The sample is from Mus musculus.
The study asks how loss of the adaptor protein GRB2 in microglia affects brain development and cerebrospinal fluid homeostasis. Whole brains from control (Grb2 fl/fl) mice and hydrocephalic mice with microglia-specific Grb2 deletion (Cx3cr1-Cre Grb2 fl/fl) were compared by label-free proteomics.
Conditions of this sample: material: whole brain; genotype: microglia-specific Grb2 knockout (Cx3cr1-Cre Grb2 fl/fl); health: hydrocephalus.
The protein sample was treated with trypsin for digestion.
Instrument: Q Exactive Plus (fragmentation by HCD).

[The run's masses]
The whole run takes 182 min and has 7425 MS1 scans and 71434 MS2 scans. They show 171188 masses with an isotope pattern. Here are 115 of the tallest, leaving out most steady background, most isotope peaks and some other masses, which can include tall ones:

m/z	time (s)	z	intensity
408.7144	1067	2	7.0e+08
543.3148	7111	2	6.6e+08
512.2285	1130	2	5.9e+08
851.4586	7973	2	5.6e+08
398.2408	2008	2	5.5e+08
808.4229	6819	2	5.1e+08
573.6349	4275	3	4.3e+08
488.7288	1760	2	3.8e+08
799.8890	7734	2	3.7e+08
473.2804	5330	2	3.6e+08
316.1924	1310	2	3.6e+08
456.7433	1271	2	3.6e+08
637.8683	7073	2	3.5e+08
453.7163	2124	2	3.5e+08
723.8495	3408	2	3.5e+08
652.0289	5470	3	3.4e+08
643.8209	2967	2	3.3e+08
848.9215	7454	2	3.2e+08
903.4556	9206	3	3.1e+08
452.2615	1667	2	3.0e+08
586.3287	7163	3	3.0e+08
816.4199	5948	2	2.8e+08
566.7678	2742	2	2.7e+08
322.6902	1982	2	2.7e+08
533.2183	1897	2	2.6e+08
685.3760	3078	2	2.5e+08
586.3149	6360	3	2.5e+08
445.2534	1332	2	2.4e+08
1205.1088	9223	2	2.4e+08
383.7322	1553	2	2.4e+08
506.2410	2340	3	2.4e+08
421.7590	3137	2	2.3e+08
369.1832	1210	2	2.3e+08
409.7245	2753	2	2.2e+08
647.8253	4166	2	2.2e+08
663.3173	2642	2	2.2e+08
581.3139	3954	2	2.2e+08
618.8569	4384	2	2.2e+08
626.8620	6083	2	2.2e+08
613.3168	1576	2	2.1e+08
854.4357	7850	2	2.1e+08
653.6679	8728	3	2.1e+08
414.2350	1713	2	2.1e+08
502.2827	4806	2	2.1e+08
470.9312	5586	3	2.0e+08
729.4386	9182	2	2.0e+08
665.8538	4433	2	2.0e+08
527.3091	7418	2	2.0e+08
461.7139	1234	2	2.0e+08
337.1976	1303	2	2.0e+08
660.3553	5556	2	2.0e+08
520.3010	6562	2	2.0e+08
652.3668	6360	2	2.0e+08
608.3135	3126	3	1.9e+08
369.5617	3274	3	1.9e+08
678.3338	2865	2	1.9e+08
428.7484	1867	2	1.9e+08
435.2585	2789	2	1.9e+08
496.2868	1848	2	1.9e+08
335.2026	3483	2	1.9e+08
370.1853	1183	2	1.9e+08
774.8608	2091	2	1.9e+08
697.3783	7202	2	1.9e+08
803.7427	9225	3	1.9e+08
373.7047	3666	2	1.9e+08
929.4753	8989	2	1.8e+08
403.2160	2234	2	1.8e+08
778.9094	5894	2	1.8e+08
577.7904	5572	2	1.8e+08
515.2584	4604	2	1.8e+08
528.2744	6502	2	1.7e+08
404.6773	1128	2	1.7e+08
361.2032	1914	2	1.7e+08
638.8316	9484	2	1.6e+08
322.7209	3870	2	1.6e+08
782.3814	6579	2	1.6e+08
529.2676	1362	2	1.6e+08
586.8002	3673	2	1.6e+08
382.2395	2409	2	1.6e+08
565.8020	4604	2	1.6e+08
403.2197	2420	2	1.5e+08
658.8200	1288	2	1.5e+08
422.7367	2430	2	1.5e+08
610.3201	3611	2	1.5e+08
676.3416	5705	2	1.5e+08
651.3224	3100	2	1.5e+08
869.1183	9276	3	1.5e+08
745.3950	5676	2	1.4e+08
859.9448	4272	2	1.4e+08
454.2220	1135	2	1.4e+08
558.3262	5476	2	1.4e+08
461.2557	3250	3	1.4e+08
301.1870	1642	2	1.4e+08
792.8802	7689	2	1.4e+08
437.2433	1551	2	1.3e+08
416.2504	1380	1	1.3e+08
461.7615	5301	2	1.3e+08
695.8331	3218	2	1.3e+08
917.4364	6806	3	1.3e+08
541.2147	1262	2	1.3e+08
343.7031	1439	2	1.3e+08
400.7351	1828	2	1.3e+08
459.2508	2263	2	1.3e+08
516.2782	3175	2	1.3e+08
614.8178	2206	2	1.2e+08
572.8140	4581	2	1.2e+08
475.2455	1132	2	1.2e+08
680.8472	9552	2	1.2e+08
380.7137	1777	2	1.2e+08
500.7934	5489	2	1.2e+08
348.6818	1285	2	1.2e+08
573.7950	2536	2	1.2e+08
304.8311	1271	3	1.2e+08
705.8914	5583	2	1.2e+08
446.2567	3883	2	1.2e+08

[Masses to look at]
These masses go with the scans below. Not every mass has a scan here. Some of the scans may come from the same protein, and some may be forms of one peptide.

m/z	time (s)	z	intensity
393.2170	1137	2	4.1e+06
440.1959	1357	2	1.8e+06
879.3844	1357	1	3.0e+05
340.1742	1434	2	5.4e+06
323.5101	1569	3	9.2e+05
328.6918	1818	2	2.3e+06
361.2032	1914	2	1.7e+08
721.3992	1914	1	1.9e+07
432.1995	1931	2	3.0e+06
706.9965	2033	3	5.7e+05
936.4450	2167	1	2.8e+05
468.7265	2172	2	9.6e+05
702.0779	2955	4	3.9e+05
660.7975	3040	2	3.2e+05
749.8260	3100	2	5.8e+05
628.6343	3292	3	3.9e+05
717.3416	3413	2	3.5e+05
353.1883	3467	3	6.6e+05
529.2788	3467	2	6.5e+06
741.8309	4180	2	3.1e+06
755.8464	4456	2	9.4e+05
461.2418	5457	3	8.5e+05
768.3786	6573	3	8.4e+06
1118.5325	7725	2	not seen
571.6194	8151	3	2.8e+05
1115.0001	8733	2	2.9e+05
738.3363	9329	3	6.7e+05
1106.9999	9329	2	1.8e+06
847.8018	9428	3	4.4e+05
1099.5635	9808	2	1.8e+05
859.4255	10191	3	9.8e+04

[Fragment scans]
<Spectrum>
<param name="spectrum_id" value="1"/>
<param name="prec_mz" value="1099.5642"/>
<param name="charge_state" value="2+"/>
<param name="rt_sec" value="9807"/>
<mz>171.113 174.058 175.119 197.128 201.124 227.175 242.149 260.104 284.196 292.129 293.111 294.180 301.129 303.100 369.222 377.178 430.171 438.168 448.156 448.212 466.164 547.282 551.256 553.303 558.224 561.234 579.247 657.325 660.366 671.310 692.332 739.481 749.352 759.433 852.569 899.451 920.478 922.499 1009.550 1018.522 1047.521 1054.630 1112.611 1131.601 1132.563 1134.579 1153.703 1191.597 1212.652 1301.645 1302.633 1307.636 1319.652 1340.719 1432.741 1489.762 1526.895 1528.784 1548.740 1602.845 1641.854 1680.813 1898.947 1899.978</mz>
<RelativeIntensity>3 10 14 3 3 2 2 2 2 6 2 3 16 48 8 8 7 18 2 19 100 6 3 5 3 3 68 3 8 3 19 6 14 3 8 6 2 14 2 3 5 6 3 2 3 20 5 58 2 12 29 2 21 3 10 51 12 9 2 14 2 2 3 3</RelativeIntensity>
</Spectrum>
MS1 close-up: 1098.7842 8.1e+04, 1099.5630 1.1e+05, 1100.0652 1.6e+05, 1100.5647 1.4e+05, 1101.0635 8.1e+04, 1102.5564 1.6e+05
Labelled peaks: y1 (175.119), y6 (739.481), y7 (852.569), y9 (1054.630), y10 (1153.703), y13 (1526.895)
Ranked matches:
#1 FDDM(+15.99)FPYLVSDIPIQLLR (strong)
Protein: Cytochrome P450 7B1 (Cyp7b1, Q60991)

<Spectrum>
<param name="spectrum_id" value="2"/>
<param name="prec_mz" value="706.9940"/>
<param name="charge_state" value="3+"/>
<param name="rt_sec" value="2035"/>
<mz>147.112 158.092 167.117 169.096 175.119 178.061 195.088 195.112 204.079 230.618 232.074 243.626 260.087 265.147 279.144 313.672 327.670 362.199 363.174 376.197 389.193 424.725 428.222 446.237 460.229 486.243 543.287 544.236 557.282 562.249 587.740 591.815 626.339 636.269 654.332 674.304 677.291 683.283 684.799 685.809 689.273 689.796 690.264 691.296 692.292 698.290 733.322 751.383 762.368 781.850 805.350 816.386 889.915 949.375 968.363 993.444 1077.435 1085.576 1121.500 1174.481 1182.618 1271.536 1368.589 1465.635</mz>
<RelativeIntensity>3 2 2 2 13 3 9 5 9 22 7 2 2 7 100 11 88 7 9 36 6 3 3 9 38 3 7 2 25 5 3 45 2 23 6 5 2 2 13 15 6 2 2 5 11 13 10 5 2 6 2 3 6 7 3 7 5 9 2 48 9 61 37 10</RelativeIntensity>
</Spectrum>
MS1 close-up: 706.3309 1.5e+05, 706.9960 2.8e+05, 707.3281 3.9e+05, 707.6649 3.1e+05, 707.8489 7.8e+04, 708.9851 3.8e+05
Labelled peaks: y1-NH3 (158.092), int(PP-CO) (167.117), int(PA) (169.096), y1 (175.119), b2 (195.088), int(PP) (195.112), b5++ (230.618), b6++ (279.144), b7++ (327.670), b4 (363.174), b8++ (376.197), b9++ (424.725), b5 (460.229), y4-H2O (544.236), b6 (557.282), y4 (562.249), y9++ (587.740), a7 (626.339), y10++ (636.269), b7 (654.332), y11++ (684.799), y5 (691.296), y12++ (733.322), b8 (751.383), y13++ (781.850), y7 (949.375), y8 (1077.435), y9 (1174.481), y10 (1271.536), y11 (1368.589), y12 (1465.635)
Ranked matches:
#1 GHPAPPPPPPPQEEEEEER (very strong)
Protein: Amyloid-beta A4 precursor protein-binding family A member 1 (Apba1, B2RUJ5)

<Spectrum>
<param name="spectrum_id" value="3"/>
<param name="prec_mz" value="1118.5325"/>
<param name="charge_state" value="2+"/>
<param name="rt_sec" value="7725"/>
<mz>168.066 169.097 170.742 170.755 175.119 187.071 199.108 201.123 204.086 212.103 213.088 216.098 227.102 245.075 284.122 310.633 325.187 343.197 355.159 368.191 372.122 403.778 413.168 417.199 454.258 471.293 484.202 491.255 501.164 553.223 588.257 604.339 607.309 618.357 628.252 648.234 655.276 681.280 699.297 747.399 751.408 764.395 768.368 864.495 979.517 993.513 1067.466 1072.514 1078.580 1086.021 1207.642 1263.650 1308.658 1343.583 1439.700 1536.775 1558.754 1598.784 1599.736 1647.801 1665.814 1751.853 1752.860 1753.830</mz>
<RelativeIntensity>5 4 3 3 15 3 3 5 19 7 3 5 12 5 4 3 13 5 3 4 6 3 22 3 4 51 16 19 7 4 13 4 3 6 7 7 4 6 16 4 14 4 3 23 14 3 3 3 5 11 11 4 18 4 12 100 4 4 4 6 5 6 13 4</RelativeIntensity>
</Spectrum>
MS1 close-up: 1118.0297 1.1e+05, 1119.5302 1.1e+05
Labelled peaks: b2 (169.097), y1 (175.119), int(EG) (187.071), int(PE-CO) (199.108), int(IS) (201.123), int(SQ) (216.098), int(PE) (227.102), int(PEG) (284.122), b4 (355.159), int(PEGE) (413.168), b5 (484.202), y4 (491.255), b6-H2O (553.223), y5 (604.339), int(PEGESQ) (628.252), b7-H2O (681.280), b7 (699.297), y6 (751.408), y7 (864.495), y8 (979.517), y9 (1078.580), y10 (1207.642), y11 (1308.658), y12 (1439.700), y13 (1536.775), y14-NH3 (1647.801), y15 (1751.853), y15 13C (1752.860)
Ranked matches:
#1 APEGESQPMTEVDLFISTQR with an M+1 precursor (very strong)
Protein: Amyloid-beta A4 precursor protein-binding family A member 1 (Apba1, B2RUJ5)

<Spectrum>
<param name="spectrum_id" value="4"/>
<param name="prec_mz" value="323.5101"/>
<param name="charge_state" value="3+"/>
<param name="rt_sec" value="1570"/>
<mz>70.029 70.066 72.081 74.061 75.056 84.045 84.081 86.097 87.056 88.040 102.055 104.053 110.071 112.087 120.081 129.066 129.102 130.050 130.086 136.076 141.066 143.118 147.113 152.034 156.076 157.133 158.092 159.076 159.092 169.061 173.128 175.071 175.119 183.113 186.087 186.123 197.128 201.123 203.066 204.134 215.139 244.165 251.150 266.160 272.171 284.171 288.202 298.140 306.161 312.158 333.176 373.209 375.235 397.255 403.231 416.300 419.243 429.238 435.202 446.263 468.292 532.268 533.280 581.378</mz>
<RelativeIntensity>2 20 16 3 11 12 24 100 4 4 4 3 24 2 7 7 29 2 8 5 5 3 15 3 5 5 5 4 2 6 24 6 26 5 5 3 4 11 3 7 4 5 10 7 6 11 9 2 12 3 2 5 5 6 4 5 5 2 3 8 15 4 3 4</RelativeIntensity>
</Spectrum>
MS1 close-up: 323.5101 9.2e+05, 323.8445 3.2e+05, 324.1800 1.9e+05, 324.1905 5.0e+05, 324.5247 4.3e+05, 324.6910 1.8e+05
Labelled peaks: y1++ (74.061), imm K-NH3 (84.081), imm L/I (86.097), imm N (87.056), imm D (88.040), imm H (110.071), y1-H2O (129.102), y1-NH3 (130.086), b2-H2O (141.066), y1 (147.113), b2 (159.076), y3 (397.255), y4 (468.292), y5 (581.378)
Ranked matches:
#1 SADNIAHLK (moderate)
Protein: Transmembrane and coiled-coil domains protein 2 (Tmcc2, Q80W04) (or a close relative), if the peptide is right

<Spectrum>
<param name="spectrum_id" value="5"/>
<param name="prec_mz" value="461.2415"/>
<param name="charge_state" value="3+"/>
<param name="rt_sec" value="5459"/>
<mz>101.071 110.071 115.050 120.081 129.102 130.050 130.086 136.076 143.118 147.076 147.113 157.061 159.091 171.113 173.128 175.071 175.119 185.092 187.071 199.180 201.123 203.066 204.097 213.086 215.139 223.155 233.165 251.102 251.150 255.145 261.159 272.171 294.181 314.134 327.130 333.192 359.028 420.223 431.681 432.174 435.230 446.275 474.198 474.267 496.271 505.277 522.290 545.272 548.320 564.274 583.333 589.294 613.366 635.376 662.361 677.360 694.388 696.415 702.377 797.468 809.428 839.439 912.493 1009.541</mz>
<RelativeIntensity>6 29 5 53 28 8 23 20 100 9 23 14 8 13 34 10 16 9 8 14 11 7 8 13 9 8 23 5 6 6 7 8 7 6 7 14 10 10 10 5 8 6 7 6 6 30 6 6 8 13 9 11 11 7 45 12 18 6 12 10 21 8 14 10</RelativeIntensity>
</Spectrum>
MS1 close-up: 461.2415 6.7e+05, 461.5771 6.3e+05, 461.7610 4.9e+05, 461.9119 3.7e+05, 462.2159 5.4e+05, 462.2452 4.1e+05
Labelled peaks: imm H (110.071), y1-H2O (129.102), y1-NH3 (130.086), a2 (143.118), y1 (147.113), imm W (159.091), b2 (171.113), int(PDT) (314.134), y2 (333.192), y3 (446.275), y8-H2O++ (496.271), y8++ (505.277), int(PDTLH) (564.274), y4 (583.333), int(PDTLHI) (677.360), y5 (696.415), y6 (797.468), y7 (912.493), y8 (1009.541)
Ranked matches:
#1 GISDPDTLHIWK (very strong)
Protein: Plexin-D1 (Plxnd1, Q3UH93)

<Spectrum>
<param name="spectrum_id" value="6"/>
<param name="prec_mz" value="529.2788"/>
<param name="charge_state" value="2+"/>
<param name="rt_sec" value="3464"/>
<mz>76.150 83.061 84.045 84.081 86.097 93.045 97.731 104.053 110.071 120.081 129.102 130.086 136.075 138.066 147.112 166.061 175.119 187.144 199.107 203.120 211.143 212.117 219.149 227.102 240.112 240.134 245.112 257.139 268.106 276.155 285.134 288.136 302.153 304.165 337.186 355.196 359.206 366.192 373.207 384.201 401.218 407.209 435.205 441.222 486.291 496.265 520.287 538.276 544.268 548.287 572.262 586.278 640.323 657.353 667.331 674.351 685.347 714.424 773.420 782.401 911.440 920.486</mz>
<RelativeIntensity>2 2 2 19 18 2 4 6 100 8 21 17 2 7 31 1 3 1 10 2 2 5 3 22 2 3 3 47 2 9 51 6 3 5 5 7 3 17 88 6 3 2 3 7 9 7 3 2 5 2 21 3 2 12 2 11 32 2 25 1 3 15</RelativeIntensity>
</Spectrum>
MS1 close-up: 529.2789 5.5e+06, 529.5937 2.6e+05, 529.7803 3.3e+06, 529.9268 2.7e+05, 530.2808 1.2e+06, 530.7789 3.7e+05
Labelled peaks: imm E-H2O (84.045), imm K-NH3 (84.081), imm L/I (86.097), imm M (104.053), imm H (110.071), imm F (120.081), y1-H2O (129.102), y1-NH3 (130.086), y1 (147.112), int(PE-CO) (199.107), int(LP) (211.143), int(PE) (227.102), a2 (257.139), y2 (276.155), b2 (285.134), int(VGM) (288.136), int(GML) (302.153), int(FVG) (304.165), y3-H2O (355.196), b3-H2O (366.192), y3 (373.207), b3 (384.201), int(VGML) (401.218), int(FVGM) (435.205), b4 (441.222), y4 (486.291), a5 (544.268), b5 (572.262), a6 (657.353), b6-H2O (667.331), y6 (674.351), b6 (685.347), y7 (773.420), b7 (782.401), b8 (911.440), y8 (920.486)
Ranked matches:
#1 HFVGMLPEK (very strong)
Protein: Destrin (Dstn, Q9R0P5)

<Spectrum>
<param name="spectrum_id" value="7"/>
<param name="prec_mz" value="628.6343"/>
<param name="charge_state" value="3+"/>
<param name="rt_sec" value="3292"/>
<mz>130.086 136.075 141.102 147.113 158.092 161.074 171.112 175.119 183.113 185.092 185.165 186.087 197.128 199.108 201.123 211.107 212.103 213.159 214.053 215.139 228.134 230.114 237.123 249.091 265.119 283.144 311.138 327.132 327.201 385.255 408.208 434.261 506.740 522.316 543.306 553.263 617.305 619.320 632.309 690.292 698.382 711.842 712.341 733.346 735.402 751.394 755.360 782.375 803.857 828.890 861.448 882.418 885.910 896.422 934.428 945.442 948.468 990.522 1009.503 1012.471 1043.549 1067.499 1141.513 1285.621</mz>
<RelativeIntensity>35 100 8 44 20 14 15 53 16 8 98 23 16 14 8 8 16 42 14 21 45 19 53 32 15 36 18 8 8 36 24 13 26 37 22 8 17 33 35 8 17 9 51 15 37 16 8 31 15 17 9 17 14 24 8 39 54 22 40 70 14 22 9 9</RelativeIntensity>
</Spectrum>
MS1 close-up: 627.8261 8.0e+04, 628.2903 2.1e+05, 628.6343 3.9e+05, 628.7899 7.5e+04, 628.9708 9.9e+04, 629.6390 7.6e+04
Labelled peaks: y1-NH3 (158.092), y1 (175.119), a2 (185.165), b2 (213.159), b3 (327.201), y3 (385.255), y8++ (506.740), y4 (522.316), y8-CH4SO (948.468), y8 (1012.471), y9 (1141.513)
Ranked matches:
#1 VLNADTQEPMM(+15.99)DHPLR with an M+1 precursor (weak)
#2 VLNADTQEPM(+15.99)MDHPLR with an M+1 precursor (very weak)
Same sequence; the site is what is uncertain.
Protein: Amyloid-beta A4 precursor protein-binding family A member 1 (Apba1, B2RUJ5)

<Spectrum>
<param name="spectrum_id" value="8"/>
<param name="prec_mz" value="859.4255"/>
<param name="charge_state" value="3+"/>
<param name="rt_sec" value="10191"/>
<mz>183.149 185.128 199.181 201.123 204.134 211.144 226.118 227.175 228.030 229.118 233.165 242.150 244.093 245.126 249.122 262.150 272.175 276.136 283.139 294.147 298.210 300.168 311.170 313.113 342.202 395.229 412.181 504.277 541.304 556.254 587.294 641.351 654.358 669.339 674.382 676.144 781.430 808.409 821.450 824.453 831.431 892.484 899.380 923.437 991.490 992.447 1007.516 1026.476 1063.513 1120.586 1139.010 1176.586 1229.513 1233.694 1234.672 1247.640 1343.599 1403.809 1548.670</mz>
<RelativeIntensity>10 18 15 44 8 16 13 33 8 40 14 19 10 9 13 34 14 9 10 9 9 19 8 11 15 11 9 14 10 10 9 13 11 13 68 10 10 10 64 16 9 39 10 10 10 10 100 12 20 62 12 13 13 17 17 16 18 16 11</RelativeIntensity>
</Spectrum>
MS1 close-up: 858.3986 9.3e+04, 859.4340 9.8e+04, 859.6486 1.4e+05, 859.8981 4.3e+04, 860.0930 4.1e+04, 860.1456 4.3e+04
Labelled peaks: int(LL-CO) (199.181), int(LD-CO) (201.123), int(PQ) (226.118), int(LL) (227.175), int(LD) (229.118), b2 (244.093), y2-NH3 (245.126), y2 (262.150), int(AFG) (276.136), b3-H2O (313.113), int(LLD) (342.202), b4-H2O (412.181), y4 (504.277), int(PQC(+57.02)LG) (556.254), int(PQC(+57.02)LGL) (669.339), y6 (674.382), y7 (821.450), y8 (892.484), b8 (899.380), y9 (1007.516), y10 (1120.586), b11 (1229.513), y11 (1233.694), y13 (1403.809)
Ranked matches:
#1 ENSVDEPQC(+57.02)LGLLLDAFGLLESR with an M+1 precursor (strong)
#2 ENSVDEPQ(+0.98)C(+57.02)LGLLLDAFGLLESR (very weak)
The 1 Da shift has two readings: isotope or deamidation.
Protein: Anaphase-promoting complex subunit 2 (Anapc2, Q8BZQ7)

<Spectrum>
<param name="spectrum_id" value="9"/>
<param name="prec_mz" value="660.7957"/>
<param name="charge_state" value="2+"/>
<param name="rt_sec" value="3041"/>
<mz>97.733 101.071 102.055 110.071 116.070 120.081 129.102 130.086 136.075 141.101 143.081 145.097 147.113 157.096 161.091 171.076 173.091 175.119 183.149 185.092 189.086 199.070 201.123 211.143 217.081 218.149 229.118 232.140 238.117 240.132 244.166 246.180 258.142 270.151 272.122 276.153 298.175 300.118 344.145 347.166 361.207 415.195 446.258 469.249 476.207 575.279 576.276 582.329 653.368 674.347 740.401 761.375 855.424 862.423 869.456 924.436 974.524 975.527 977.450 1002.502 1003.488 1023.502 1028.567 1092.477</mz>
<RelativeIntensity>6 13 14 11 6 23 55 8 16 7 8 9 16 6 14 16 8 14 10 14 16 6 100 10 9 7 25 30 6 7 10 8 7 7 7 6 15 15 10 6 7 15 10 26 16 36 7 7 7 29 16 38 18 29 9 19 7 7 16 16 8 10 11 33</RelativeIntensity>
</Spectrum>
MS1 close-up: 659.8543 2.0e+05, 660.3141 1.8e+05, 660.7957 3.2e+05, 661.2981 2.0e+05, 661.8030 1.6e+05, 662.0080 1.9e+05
Labelled peaks: imm E (102.055), y1 (175.119), a2 (201.123), b2 (229.118), y2 (232.140), b3 (344.145), y3 (347.166), y4 (476.207), y5 (575.279), y6 (674.347), y7 (761.375), y8 (862.423), y9 (977.450), y10 (1092.477)
Ranked matches:
#1 DLDDTSVVEDGR (strong)
Protein: Plexin-D1 (Plxnd1, Q3UH93)

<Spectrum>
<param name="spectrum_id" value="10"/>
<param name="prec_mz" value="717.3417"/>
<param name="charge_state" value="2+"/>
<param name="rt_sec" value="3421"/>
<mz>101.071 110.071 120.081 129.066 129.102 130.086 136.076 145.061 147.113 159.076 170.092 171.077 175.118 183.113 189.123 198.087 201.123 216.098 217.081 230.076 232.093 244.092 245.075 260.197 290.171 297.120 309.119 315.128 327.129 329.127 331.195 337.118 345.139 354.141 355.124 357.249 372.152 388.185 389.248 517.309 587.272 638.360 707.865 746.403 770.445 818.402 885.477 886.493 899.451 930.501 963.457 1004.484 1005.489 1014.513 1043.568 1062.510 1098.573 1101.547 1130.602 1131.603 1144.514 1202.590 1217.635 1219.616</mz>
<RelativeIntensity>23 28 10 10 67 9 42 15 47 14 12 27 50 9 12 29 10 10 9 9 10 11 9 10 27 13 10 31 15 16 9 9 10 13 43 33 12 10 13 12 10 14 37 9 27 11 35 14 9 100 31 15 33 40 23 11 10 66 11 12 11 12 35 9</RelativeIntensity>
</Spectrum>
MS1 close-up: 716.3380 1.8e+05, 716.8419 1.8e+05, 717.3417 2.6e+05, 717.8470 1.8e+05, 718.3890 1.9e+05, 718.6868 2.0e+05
Labelled peaks: a1 (101.071), y1-H2O (129.102), y1-NH3 (130.086), y1 (147.113), a2 (216.098), b2 (244.092), y2 (260.197), b4-H2O (354.141), b4-NH3 (355.124), y3 (357.249), b4 (372.152), y8 (963.457)
Ranked matches:
#1 QDGAVAM(+15.99)EMQPLK (moderate)
#2 QDGAVAMEM(+15.99)QPLK (very weak)
Same sequence; the site is what is uncertain.
Protein: Calcium-transporting ATPase (Atp2b3, Q0VF55)

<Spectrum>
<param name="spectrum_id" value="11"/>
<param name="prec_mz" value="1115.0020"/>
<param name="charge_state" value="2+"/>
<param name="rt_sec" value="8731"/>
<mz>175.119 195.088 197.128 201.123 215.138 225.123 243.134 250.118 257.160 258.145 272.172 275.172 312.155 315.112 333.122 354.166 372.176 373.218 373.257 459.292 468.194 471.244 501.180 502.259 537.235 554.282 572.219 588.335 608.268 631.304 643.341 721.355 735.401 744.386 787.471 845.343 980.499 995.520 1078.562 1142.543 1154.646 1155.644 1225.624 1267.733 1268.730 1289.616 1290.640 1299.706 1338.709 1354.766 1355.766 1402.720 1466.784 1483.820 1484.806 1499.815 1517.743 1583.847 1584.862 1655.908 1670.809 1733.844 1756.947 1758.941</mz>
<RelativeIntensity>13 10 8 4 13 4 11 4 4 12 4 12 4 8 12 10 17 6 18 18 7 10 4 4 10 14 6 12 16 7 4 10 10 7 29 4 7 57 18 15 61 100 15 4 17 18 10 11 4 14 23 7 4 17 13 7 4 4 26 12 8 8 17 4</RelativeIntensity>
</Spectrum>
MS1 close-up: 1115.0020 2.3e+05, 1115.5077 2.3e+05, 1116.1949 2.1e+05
Labelled peaks: y2-H2O (257.160), y2-NH3 (258.145), y2 (275.172), b3-H2O (315.112), b3 (333.122), y4 (459.292), int(PYFE) (537.235), y5 (588.335), int(PYFEA) (608.268), int(PYFEAI) (721.355), y6 (735.401), y8 (995.520), y9-CH4SO (1078.562), y9 (1142.543), y10-CH4SO (1225.624), y10 (1289.616), y11-CH4SO (1338.709), y11 (1402.720), y12 (1517.743)
Ranked matches:
#1 MSNYDTDLFM(+15.99)PYFEAIQK (very strong)
Protein: Alanine--tRNA ligase, cytoplasmic (Aars1, Q8BGQ7)

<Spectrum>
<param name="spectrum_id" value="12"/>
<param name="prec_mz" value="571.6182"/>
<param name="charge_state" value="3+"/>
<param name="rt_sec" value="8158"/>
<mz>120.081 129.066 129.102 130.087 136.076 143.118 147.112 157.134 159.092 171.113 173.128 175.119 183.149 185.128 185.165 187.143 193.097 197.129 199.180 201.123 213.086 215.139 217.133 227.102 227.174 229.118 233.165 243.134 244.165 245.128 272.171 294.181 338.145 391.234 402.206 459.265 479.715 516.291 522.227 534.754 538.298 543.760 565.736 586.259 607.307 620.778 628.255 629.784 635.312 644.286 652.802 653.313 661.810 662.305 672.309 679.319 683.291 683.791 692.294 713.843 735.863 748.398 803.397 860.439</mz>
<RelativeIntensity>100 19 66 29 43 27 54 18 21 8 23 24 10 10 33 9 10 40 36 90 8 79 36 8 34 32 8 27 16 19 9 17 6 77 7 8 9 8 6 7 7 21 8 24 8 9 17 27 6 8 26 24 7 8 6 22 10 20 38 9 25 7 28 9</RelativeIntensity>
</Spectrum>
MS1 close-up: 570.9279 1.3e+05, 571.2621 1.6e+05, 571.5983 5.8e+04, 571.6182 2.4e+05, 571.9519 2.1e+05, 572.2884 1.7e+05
Labelled peaks: imm F (120.081), y1-H2O (129.102), y1-NH3 (130.087), y1 (147.112), a2 (215.139), b2 (243.134), y2 (294.181), y3 (391.234), y10-H2O++ (534.754), y10++ (543.760), y12-H2O++ (620.778), y12++ (629.784), y13++ (679.319), y14++ (735.863)
Ranked matches:
#1 EILVGDVGATITDPFK, carrying a calcium ion in place of two protons (+37.947 Da) at an undetermined site (weak)
Protein: Destrin (Dstn, Q9R0P5), if the peptide is right

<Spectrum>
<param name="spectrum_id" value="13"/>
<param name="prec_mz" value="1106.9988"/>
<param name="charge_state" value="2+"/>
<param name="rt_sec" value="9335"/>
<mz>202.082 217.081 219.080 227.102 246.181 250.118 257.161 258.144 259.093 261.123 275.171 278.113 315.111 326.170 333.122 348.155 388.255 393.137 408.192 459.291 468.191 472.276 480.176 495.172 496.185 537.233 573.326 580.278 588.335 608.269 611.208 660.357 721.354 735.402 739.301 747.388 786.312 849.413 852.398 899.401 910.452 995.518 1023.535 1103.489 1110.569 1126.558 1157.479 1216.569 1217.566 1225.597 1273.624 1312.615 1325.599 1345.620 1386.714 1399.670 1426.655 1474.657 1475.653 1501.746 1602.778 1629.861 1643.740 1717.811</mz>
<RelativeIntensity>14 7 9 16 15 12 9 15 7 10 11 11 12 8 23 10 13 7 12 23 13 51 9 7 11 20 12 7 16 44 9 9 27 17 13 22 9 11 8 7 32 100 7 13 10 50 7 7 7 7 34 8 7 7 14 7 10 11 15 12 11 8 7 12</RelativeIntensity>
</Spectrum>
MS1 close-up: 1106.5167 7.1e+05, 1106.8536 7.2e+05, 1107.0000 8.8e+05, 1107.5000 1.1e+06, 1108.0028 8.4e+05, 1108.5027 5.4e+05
Against scan 11, this peptide measures about 16.01 Da lighter. Recurring here: scan 11's b3, y2, y4, y5, y6 and y8. Shifted by that mass: scan 11's y9 to 1126.558, y10 to 1273.624, y11 to 1386.714, y12 to 1501.746.
Labelled peaks: int(SN) (202.082), int(DT) (217.081), b2 (219.080), int(NY-CO) (250.118), y2-H2O (257.161), y2-NH3 (258.144), int(PY) (261.123), y2 (275.171), int(NY) (278.113), b3-H2O (315.111), b3 (333.122), int(FEA) (348.155), y3 (388.255), int(NYD) (393.137), int(PYF) (408.192), y4 (459.291), a4 (468.191), int(YDTD) (495.172), b4 (496.185), int(PYFE) (537.233), y5 (588.335), int(PYFEA) (608.269), b5 (611.208), int(PYFEAI) (721.354), y6 (735.402), y8 (995.518), y9 (1126.558), y10 (1273.624), y11 (1386.714), y12 (1501.746), y13 (1602.778), y14 (1717.811)
Ranked matches:
#1 MSNYDTDLFMPYFEAIQK (very strong)
Protein: Alanine--tRNA ligase, cytoplasmic (Aars1, Q8BGQ7)

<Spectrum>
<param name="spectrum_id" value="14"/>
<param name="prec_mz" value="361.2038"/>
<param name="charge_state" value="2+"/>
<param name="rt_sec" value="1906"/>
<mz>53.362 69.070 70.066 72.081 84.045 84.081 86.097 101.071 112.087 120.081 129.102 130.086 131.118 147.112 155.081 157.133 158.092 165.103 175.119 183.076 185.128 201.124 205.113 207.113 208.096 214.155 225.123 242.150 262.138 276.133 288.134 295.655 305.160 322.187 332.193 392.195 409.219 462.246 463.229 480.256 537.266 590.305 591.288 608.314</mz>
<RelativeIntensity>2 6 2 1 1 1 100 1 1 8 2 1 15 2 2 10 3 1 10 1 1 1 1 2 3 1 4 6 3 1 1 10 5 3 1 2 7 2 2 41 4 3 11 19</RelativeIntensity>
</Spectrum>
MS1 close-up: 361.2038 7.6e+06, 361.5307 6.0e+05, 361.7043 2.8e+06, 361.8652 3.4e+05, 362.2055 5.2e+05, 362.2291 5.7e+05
Labelled peaks: imm L/I (86.097), a2 (101.071), imm R-NH3 (112.087), imm F (120.081), int(LA-CO) (157.133), y1-NH3 (158.092), y1 (175.119), int(LA) (185.128), a3 (214.155), b3 (242.150), y2-NH3 (305.160), y2 (322.187), y3-NH3 (392.195), y3 (409.219), y4-H2O (462.246), y4-NH3 (463.229), y4 (480.256)
Ranked matches:
#1 AGLASFR (strong)
Protein: Obscurin (Obscn, A2AAJ9)

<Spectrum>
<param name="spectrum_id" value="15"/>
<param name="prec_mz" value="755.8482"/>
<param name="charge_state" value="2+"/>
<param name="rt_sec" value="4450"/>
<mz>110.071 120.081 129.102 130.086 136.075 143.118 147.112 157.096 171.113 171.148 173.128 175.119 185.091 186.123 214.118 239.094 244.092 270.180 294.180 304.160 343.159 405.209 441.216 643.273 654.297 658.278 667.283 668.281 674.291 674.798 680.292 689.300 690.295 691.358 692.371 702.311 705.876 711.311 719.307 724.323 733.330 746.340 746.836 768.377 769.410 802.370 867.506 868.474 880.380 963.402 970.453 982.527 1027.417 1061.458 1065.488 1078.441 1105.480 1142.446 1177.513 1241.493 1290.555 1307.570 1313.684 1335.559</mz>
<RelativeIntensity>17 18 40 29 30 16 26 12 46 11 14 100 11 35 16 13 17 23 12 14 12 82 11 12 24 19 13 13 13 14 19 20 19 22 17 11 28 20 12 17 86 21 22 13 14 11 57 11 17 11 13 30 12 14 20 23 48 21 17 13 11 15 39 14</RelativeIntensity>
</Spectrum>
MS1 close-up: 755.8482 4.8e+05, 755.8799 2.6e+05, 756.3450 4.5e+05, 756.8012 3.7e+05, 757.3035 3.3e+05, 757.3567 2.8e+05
Labelled peaks: imm F (120.081), a2 (143.118), b2 (171.113), y1 (175.119), b3 (270.180), y2 (304.160), p-H2O++ (746.836), b8 (802.370), y7 (880.380), y8 (1027.417), b10-NH3 (1061.458), y9-CH4SO (1078.441), y9 (1142.446), y10-CH4SO (1177.513), y10 (1241.493)
Ranked matches:
#1 GLVVDM(+15.99)NGFEEER (very strong)
Protein: Alanine--tRNA ligase, cytoplasmic (Aars1, Q8BGQ7)

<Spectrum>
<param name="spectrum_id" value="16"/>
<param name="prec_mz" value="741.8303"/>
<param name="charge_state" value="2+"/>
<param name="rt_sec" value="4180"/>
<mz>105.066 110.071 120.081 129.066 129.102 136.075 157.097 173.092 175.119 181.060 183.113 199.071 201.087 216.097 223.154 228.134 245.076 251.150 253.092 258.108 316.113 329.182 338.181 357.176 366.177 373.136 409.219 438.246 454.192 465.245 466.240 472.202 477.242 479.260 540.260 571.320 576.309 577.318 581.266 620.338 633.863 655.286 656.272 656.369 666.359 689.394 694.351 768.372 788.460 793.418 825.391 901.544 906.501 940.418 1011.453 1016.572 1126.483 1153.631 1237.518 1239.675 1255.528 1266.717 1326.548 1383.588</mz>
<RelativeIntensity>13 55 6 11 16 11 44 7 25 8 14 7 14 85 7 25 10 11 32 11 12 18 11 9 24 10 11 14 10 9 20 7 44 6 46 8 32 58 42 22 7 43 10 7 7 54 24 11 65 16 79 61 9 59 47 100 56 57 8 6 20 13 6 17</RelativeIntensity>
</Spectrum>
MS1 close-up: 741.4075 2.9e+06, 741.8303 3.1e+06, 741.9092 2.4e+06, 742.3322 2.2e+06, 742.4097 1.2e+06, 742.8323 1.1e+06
Labelled peaks: a2 (129.102), imm Y (136.075), b2 (157.097), y1 (175.119), b3 (228.134), int(GAE) (258.108), int(AED) (316.113), y2 (338.181), b4 (357.176), int(GAED) (373.136), y3 (409.219), b5-H2O (454.192), b5 (472.202), y4 (540.260), y5 (655.286), y6 (768.372), y7 (825.391), y8 (940.418), y9 (1011.453), y10 (1126.483), y11-H2O (1237.518), y11 (1255.528), y13 (1383.588)
Ranked matches:
#1 VGAEDADGIDMAYR (very strong)
Protein: Alanine--tRNA ligase, cytoplasmic (Aars1, Q8BGQ7)
Probable co-eluting peptide: SQIHDIVLVGGSTR [z=2] - b2 (216.097), b3 (329.182), b4 (466.240), y5 (477.242), y6 (576.309), b5 (581.266), y7 (689.394), b6 (694.351), y8 (788.460), b7 (793.418), y9 (901.544), b8 (906.501), y10 (1016.572), y11 (1153.631), y12 (1266.717)

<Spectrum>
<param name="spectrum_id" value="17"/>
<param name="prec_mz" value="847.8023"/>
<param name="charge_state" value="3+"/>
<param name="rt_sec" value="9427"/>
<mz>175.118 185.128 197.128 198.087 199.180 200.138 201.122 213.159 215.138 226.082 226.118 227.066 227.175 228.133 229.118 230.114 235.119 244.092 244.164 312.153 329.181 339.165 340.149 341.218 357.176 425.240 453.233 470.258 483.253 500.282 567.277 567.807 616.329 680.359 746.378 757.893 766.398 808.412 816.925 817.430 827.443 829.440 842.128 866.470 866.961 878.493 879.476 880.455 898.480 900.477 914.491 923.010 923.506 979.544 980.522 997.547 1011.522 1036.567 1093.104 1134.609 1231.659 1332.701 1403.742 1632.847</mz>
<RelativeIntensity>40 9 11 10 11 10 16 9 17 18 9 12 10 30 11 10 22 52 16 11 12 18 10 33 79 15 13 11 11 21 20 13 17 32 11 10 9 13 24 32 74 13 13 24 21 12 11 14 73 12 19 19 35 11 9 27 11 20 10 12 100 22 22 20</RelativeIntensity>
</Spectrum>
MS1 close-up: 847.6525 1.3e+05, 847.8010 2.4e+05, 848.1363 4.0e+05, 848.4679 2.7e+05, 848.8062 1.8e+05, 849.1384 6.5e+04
Labelled peaks: y1 (175.118), int(PV) (197.128), int(LI-CO) (199.180), int(IN-CO) (200.138), int(VT) (201.122), int(LV) (213.159), b2-H2O (226.082), b2-NH3 (227.066), int(LI) (227.175), int(IN) (228.133), int(DL) (229.118), int(TQ) (230.114), int(PH) (235.119), b2 (244.092), a3 (329.181), b3-H2O (339.165), b3-NH3 (340.149), int(LIN) (341.218), b3 (357.176), b4-NH3 (453.233), b4 (470.258), y4-NH3 (483.253), y4 (500.282), b5-NH3 (567.277), y10++ (567.807), y11++ (616.329), b6-NH3 (680.359), y14-NH3++ (757.893), y14++ (766.398), y15-NH3++ (808.412), y15++ (816.925), y15++ 13C (817.430), y7 (827.443), p-NH3+++ (842.128), y16++ (866.470), y8 (898.480), y17-NH3++ (914.491), y17++ (923.010), y17++ 13C (923.506), y18++ (979.544), y9-NH3 (980.522), y9 (997.547), y19++ (1036.567), y20++ (1093.104), y10 (1134.609), y11 (1231.659), y12 (1332.701), y13 (1403.742), y15 (1632.847)
Ranked matches:
#1 QDLINLLVTQATPHVAPVMPLDR (very strong)
Protein: GPI inositol-deacylase (Pgap1, Q3UUQ7)

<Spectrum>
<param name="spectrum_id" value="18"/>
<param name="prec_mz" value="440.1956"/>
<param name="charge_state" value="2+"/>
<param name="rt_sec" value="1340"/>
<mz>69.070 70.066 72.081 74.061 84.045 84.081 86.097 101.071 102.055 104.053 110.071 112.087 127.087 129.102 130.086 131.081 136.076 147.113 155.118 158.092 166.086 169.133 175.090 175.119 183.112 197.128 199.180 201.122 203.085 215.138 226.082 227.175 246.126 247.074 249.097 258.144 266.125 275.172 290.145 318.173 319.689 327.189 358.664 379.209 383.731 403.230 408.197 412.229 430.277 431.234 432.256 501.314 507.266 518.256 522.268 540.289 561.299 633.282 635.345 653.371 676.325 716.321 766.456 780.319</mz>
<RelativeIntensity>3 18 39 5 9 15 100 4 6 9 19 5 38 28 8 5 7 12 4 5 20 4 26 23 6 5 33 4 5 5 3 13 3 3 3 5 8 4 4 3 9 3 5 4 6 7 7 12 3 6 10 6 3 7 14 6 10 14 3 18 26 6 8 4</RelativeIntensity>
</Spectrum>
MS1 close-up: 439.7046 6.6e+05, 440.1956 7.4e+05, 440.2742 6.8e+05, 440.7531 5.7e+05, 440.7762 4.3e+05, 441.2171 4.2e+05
Labelled peaks: imm V (72.081), imm L/I (86.097), imm M (104.053), imm R-NH3 (112.087), y1-NH3 (158.092), y1 (175.119), b2-CH4SO (183.112), y2 (290.145), y3 (403.230), p-CH4SO++ (408.197), y4 (518.256), y5 (633.282), y6-CH4SO (716.321), y6 (780.319)
Ranked matches:
#1 VM(+15.99)DDLDR (very strong)
Protein: Alanine--tRNA ligase, cytoplasmic (Aars1, Q8BGQ7)
Probable co-eluting peptide: ILIQHQK [z=2] - y1 (147.113), b2 (227.175), y2 (275.172), y3 (412.229), y4 (540.289), y5 (653.371), y6 (766.456)

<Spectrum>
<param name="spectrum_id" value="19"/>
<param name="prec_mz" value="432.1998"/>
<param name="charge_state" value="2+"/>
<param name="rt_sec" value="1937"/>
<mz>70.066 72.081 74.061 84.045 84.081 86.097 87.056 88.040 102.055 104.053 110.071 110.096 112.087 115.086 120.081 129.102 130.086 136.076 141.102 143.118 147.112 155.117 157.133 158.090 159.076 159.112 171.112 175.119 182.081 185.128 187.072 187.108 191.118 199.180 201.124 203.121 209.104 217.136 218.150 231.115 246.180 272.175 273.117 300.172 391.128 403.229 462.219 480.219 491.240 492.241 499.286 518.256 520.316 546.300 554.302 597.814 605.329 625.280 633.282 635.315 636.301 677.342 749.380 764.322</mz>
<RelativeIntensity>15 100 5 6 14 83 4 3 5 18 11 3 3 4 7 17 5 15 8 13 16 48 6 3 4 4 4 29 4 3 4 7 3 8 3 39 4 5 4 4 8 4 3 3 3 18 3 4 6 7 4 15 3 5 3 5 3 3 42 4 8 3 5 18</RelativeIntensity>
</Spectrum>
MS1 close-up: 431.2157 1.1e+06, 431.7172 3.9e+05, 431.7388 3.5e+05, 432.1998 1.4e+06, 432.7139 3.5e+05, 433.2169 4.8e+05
Compared with scan 18, this peptide measures about 15.99 Da lighter. Shared peaks include that scan's y1, y3, y4 and y5. Shifted by that mass: scan 18's y6 to 764.322.
Labelled peaks: imm V (72.081), imm L/I (86.097), imm D (88.040), imm M (104.053), imm R-NH3 (112.087), y1-NH3 (158.090), y1 (175.119), a2 (203.121), b2 (231.115), y2-NH3 (273.117), y3 (403.229), y4 (518.256), y5 (633.282), y6 (764.322)
Ranked matches:
#1 VMDDLDR (very strong)
Protein: Alanine--tRNA ligase, cytoplasmic (Aars1, Q8BGQ7)

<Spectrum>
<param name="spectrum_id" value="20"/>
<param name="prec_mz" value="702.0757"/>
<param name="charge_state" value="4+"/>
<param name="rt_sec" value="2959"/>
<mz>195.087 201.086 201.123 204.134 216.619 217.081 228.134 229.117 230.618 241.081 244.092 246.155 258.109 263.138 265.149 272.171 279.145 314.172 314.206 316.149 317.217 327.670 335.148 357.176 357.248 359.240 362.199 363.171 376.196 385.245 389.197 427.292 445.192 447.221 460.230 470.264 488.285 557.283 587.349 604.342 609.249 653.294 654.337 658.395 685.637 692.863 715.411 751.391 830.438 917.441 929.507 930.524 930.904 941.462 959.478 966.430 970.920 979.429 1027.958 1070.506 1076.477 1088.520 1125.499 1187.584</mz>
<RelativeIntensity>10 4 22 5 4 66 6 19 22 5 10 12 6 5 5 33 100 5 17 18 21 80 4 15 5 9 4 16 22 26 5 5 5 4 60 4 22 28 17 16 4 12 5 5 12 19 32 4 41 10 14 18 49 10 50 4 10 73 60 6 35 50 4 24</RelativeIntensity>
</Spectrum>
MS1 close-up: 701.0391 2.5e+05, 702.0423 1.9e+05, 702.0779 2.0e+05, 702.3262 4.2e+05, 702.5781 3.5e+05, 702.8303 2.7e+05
Compared with scan 2, the neutral mass is about 686.31 Da heavier. Recurring here: scan 2's b5, b5++, b6, b6++, b7, b7++, b8 and b8++. Moved by the same mass, divided by the ion's charge: scan 2's y9++ to 930.904 (y15++ here), y10++ to 979.429 (y16++ here), y11++ to 1027.958 (y17++ here), y12++ to 1076.477 (y18++ here).
Labelled peaks: b2 (195.087), b5++ (230.618), y2 (246.155), int(QE) (258.109), b6++ (279.145), y5-NH3++ (316.149), b7++ (327.670), y3 (359.240), b4 (363.171), b8++ (376.196), b5 (460.230), b6 (557.283), y16+++ (653.294), b7 (654.337), y17+++ (685.637), b8 (751.391), b9-H2O (830.438), y15++ (930.904), y16-NH3++ (970.920), y16++ (979.429), y17++ (1027.958), y18++ (1076.477)
Ranked matches:
#1 GHPAPPPPPPPQEEEEEERGEC(+57.02)LAR (strong)
Protein: Amyloid-beta A4 precursor protein-binding family A member 1 (Apba1, B2RUJ5)

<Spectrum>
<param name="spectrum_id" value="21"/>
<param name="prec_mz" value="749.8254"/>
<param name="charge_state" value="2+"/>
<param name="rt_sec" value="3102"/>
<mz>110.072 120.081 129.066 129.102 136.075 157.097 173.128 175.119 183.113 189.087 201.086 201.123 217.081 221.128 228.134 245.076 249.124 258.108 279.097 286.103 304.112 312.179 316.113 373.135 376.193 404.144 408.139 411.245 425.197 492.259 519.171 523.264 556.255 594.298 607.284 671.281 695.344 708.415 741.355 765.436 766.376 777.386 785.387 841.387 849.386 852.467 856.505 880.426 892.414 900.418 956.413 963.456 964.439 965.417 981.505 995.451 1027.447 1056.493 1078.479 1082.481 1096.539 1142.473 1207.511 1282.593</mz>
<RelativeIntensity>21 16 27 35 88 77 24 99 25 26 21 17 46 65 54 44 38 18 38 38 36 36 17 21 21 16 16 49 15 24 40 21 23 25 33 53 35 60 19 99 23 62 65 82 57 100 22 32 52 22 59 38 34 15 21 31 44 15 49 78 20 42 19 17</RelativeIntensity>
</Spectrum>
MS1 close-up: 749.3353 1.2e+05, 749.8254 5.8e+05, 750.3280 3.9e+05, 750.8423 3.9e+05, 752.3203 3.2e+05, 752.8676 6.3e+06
Compared with scan 16, this peptide measures about 15.99 Da heavier. The peaks in common include that scan's b2, b3 and y1. Shifted by that mass: that scan's y4 to 556.255, y5 to 671.281, y7 to 841.387, y8 to 956.413, y9 to 1027.447.
Labelled peaks: a2 (129.102), imm Y (136.075), b2 (157.097), y1 (175.119), b3 (228.134), int(GAE) (258.108), int(AED) (316.113), int(GAED) (373.135), y4-CH4SO (492.259), y4 (556.255), y5-CH4SO (607.284), y5 (671.281), y7-CH4SO (777.386), y7 (841.387), y8-CH4SO (892.414), y8 (956.413), y9-CH4SO (963.456), y9 (1027.447), y10-CH4SO (1078.479), y10 (1142.473)
Ranked matches:
#1 VGAEDADGIDM(+15.99)AYR (very strong)
Protein: Alanine--tRNA ligase, cytoplasmic (Aars1, Q8BGQ7)
Probable co-eluting peptide: SESLSDNATAFSNR [z=2] - b2 (217.081), b3 (304.112), y3 (376.193), y4 (523.264), y5 (594.298), y6 (695.344), y8 (880.426), y9 (995.451), y10 (1082.481), y12 (1282.593)

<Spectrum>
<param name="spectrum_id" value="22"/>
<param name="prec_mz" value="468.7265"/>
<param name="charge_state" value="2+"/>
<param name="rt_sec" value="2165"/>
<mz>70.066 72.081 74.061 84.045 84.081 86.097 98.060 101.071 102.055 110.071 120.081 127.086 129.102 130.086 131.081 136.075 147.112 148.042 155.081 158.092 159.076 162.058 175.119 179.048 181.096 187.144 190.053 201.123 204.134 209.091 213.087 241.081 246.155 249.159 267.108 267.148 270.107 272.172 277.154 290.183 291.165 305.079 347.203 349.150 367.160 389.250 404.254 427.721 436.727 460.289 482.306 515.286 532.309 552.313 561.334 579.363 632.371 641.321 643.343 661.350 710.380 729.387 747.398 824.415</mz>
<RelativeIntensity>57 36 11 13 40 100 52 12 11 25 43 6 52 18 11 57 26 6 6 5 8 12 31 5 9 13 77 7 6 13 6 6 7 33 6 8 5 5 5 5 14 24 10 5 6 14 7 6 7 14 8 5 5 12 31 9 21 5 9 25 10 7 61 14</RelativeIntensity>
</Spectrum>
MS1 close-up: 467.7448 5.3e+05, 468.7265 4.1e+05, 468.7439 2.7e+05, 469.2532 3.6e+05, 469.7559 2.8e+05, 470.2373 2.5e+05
Labelled peaks: imm T (74.061), imm L/I (86.097), y1-NH3 (158.092), a1 (162.058), y1 (175.119), b1 (190.053), b2-CH4SO (241.081), y2 (246.155), b2 (305.079), y3 (347.203), p-CH4SO++ (436.727), y4 (460.289), y5 (561.334), y6 (632.371), y7-H2O (729.387), y7 (747.398)
Ranked matches:
#1 (+42.01)-M(+15.99)DATLTAR (very strong)
Protein: Alanine--tRNA ligase, cytoplasmic (Aars1, Q8BGQ7)
Probable co-eluting peptide: LYEQLSGK [z=2] - y1 (147.112), y2 (204.134), b2 (277.154), y3 (291.165), y5 (532.309), y6 (661.350), y7 (824.415)

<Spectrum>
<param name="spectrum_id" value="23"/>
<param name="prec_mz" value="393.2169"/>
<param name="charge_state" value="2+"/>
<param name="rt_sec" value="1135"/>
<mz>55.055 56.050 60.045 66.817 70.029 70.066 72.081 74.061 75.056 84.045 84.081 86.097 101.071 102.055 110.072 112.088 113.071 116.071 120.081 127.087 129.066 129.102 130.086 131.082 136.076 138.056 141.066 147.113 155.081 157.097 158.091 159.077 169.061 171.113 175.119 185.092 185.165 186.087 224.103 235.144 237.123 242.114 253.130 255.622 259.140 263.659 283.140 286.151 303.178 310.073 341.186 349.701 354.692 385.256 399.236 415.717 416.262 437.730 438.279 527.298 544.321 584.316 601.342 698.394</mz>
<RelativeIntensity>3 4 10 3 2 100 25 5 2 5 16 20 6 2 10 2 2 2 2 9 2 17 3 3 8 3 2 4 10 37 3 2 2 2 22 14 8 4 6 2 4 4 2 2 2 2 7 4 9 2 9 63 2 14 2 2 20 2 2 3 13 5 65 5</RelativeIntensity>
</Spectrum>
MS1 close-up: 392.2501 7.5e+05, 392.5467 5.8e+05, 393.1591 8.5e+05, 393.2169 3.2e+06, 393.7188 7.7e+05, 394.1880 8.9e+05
Labelled peaks: a1 (60.045), imm P (70.066), imm Q-NH3 (84.045), imm L/I (86.097), imm Q (101.071), imm R-NH3 (112.088), int(PG-CO) (127.087), int(PG) (155.081), a2 (157.097), y1-NH3 (158.091), y1 (175.119), b2 (185.092), int(GQ) (186.087), b3-H2O (224.103), b3 (242.114), int(PGQ) (283.140), y2-NH3 (286.151), y2 (303.178), y6-NH3++ (341.186), y6++ (349.701), y3-NH3 (399.236), y3 (416.262), y4-NH3 (527.298), y4 (544.321), y5-NH3 (584.316), y5 (601.342), y6 (698.394)
Ranked matches:
#1 SPGQLQR (strong)

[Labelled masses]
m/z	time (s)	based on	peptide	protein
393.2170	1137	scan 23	SPGQLQR	-
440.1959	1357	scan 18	VM(+15.99)DDLDR	Aars1
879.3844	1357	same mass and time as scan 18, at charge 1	VM(+15.99)DDLDR	Aars1
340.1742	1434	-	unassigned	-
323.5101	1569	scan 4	SADNIAHLK (uncertain)	Tmcc2 (or a close relative), if the peptide is right
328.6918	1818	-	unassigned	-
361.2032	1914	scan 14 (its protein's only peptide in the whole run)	AGLASFR	Obscn (rests on one peptide)
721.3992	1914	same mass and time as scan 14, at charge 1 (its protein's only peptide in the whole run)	AGLASFR	Obscn (rests on one peptide)
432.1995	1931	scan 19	VMDDLDR	Aars1
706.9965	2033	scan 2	GHPAPPPPPPPQEEEEEER	Apba1
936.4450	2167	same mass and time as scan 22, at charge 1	(+42.01)-M(+15.99)DATLTAR	Aars1
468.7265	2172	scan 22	(+42.01)-M(+15.99)DATLTAR	Aars1
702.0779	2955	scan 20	GHPAPPPPPPPQEEEEEERGEC(+57.02)LAR	Apba1
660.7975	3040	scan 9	DLDDTSVVEDGR	Plxnd1
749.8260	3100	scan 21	VGAEDADGIDM(+15.99)AYR	Aars1
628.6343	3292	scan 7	VLNADTQEPMM(+15.99)DHPLR with an M+1 precursor (site uncertain)	Apba1
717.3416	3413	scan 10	QDGAVAM(+15.99)EMQPLK (site uncertain)	Atp2b3
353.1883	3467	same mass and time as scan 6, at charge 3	HFVGMLPEK	Dstn
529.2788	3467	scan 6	HFVGMLPEK	Dstn
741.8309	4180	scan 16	VGAEDADGIDMAYR	Aars1
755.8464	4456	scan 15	GLVVDM(+15.99)NGFEEER	Aars1
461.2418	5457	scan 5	GISDPDTLHIWK	Plxnd1
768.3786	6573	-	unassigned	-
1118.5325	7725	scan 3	APEGESQPMTEVDLFISTQR with an M+1 precursor	Apba1
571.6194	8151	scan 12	EILVGDVGATITDPFK, carrying a calcium ion in place of two protons (+37.947 Da) at an undetermined site (only a guess)	Dstn, if the peptide is right
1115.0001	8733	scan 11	MSNYDTDLFM(+15.99)PYFEAIQK	Aars1
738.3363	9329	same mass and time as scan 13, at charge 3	MSNYDTDLFMPYFEAIQK	Aars1
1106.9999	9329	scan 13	MSNYDTDLFMPYFEAIQK	Aars1
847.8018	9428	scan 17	QDLINLLVTQATPHVAPVMPLDR	Pgap1
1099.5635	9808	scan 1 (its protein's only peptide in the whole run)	FDDM(+15.99)FPYLVSDIPIQLLR	Cyp7b1 (rests on one peptide)
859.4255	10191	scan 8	ENSVDEPQC(+57.02)LGLLLDAFGLLESR with an M+1 precursor	Anapc2

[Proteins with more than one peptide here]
- Scans 2, 3, 7 and 20: 4 peptides of Amyloid-beta A4 precursor protein-binding family A member 1 (Apba1, B2RUJ5). These scans cover residues 57-81, 511-530 and 533-548 of its 842 residues.
- Scans 5 and 9: 2 peptides of Plexin-D1 (Plxnd1, Q3UH93). These scans cover residues 1622-1633 and 1752-1763 of its 1925 residues.
- Scans 11, 13, 15, 16, 18, 19, 21 and 22: 5 peptides of Alanine--tRNA ligase, cytoplasmic (Aars1, Q8BGQ7). These scans cover residues 1-8, 255-272, 283-296, 433-445 and 825-831 of its 968 residues.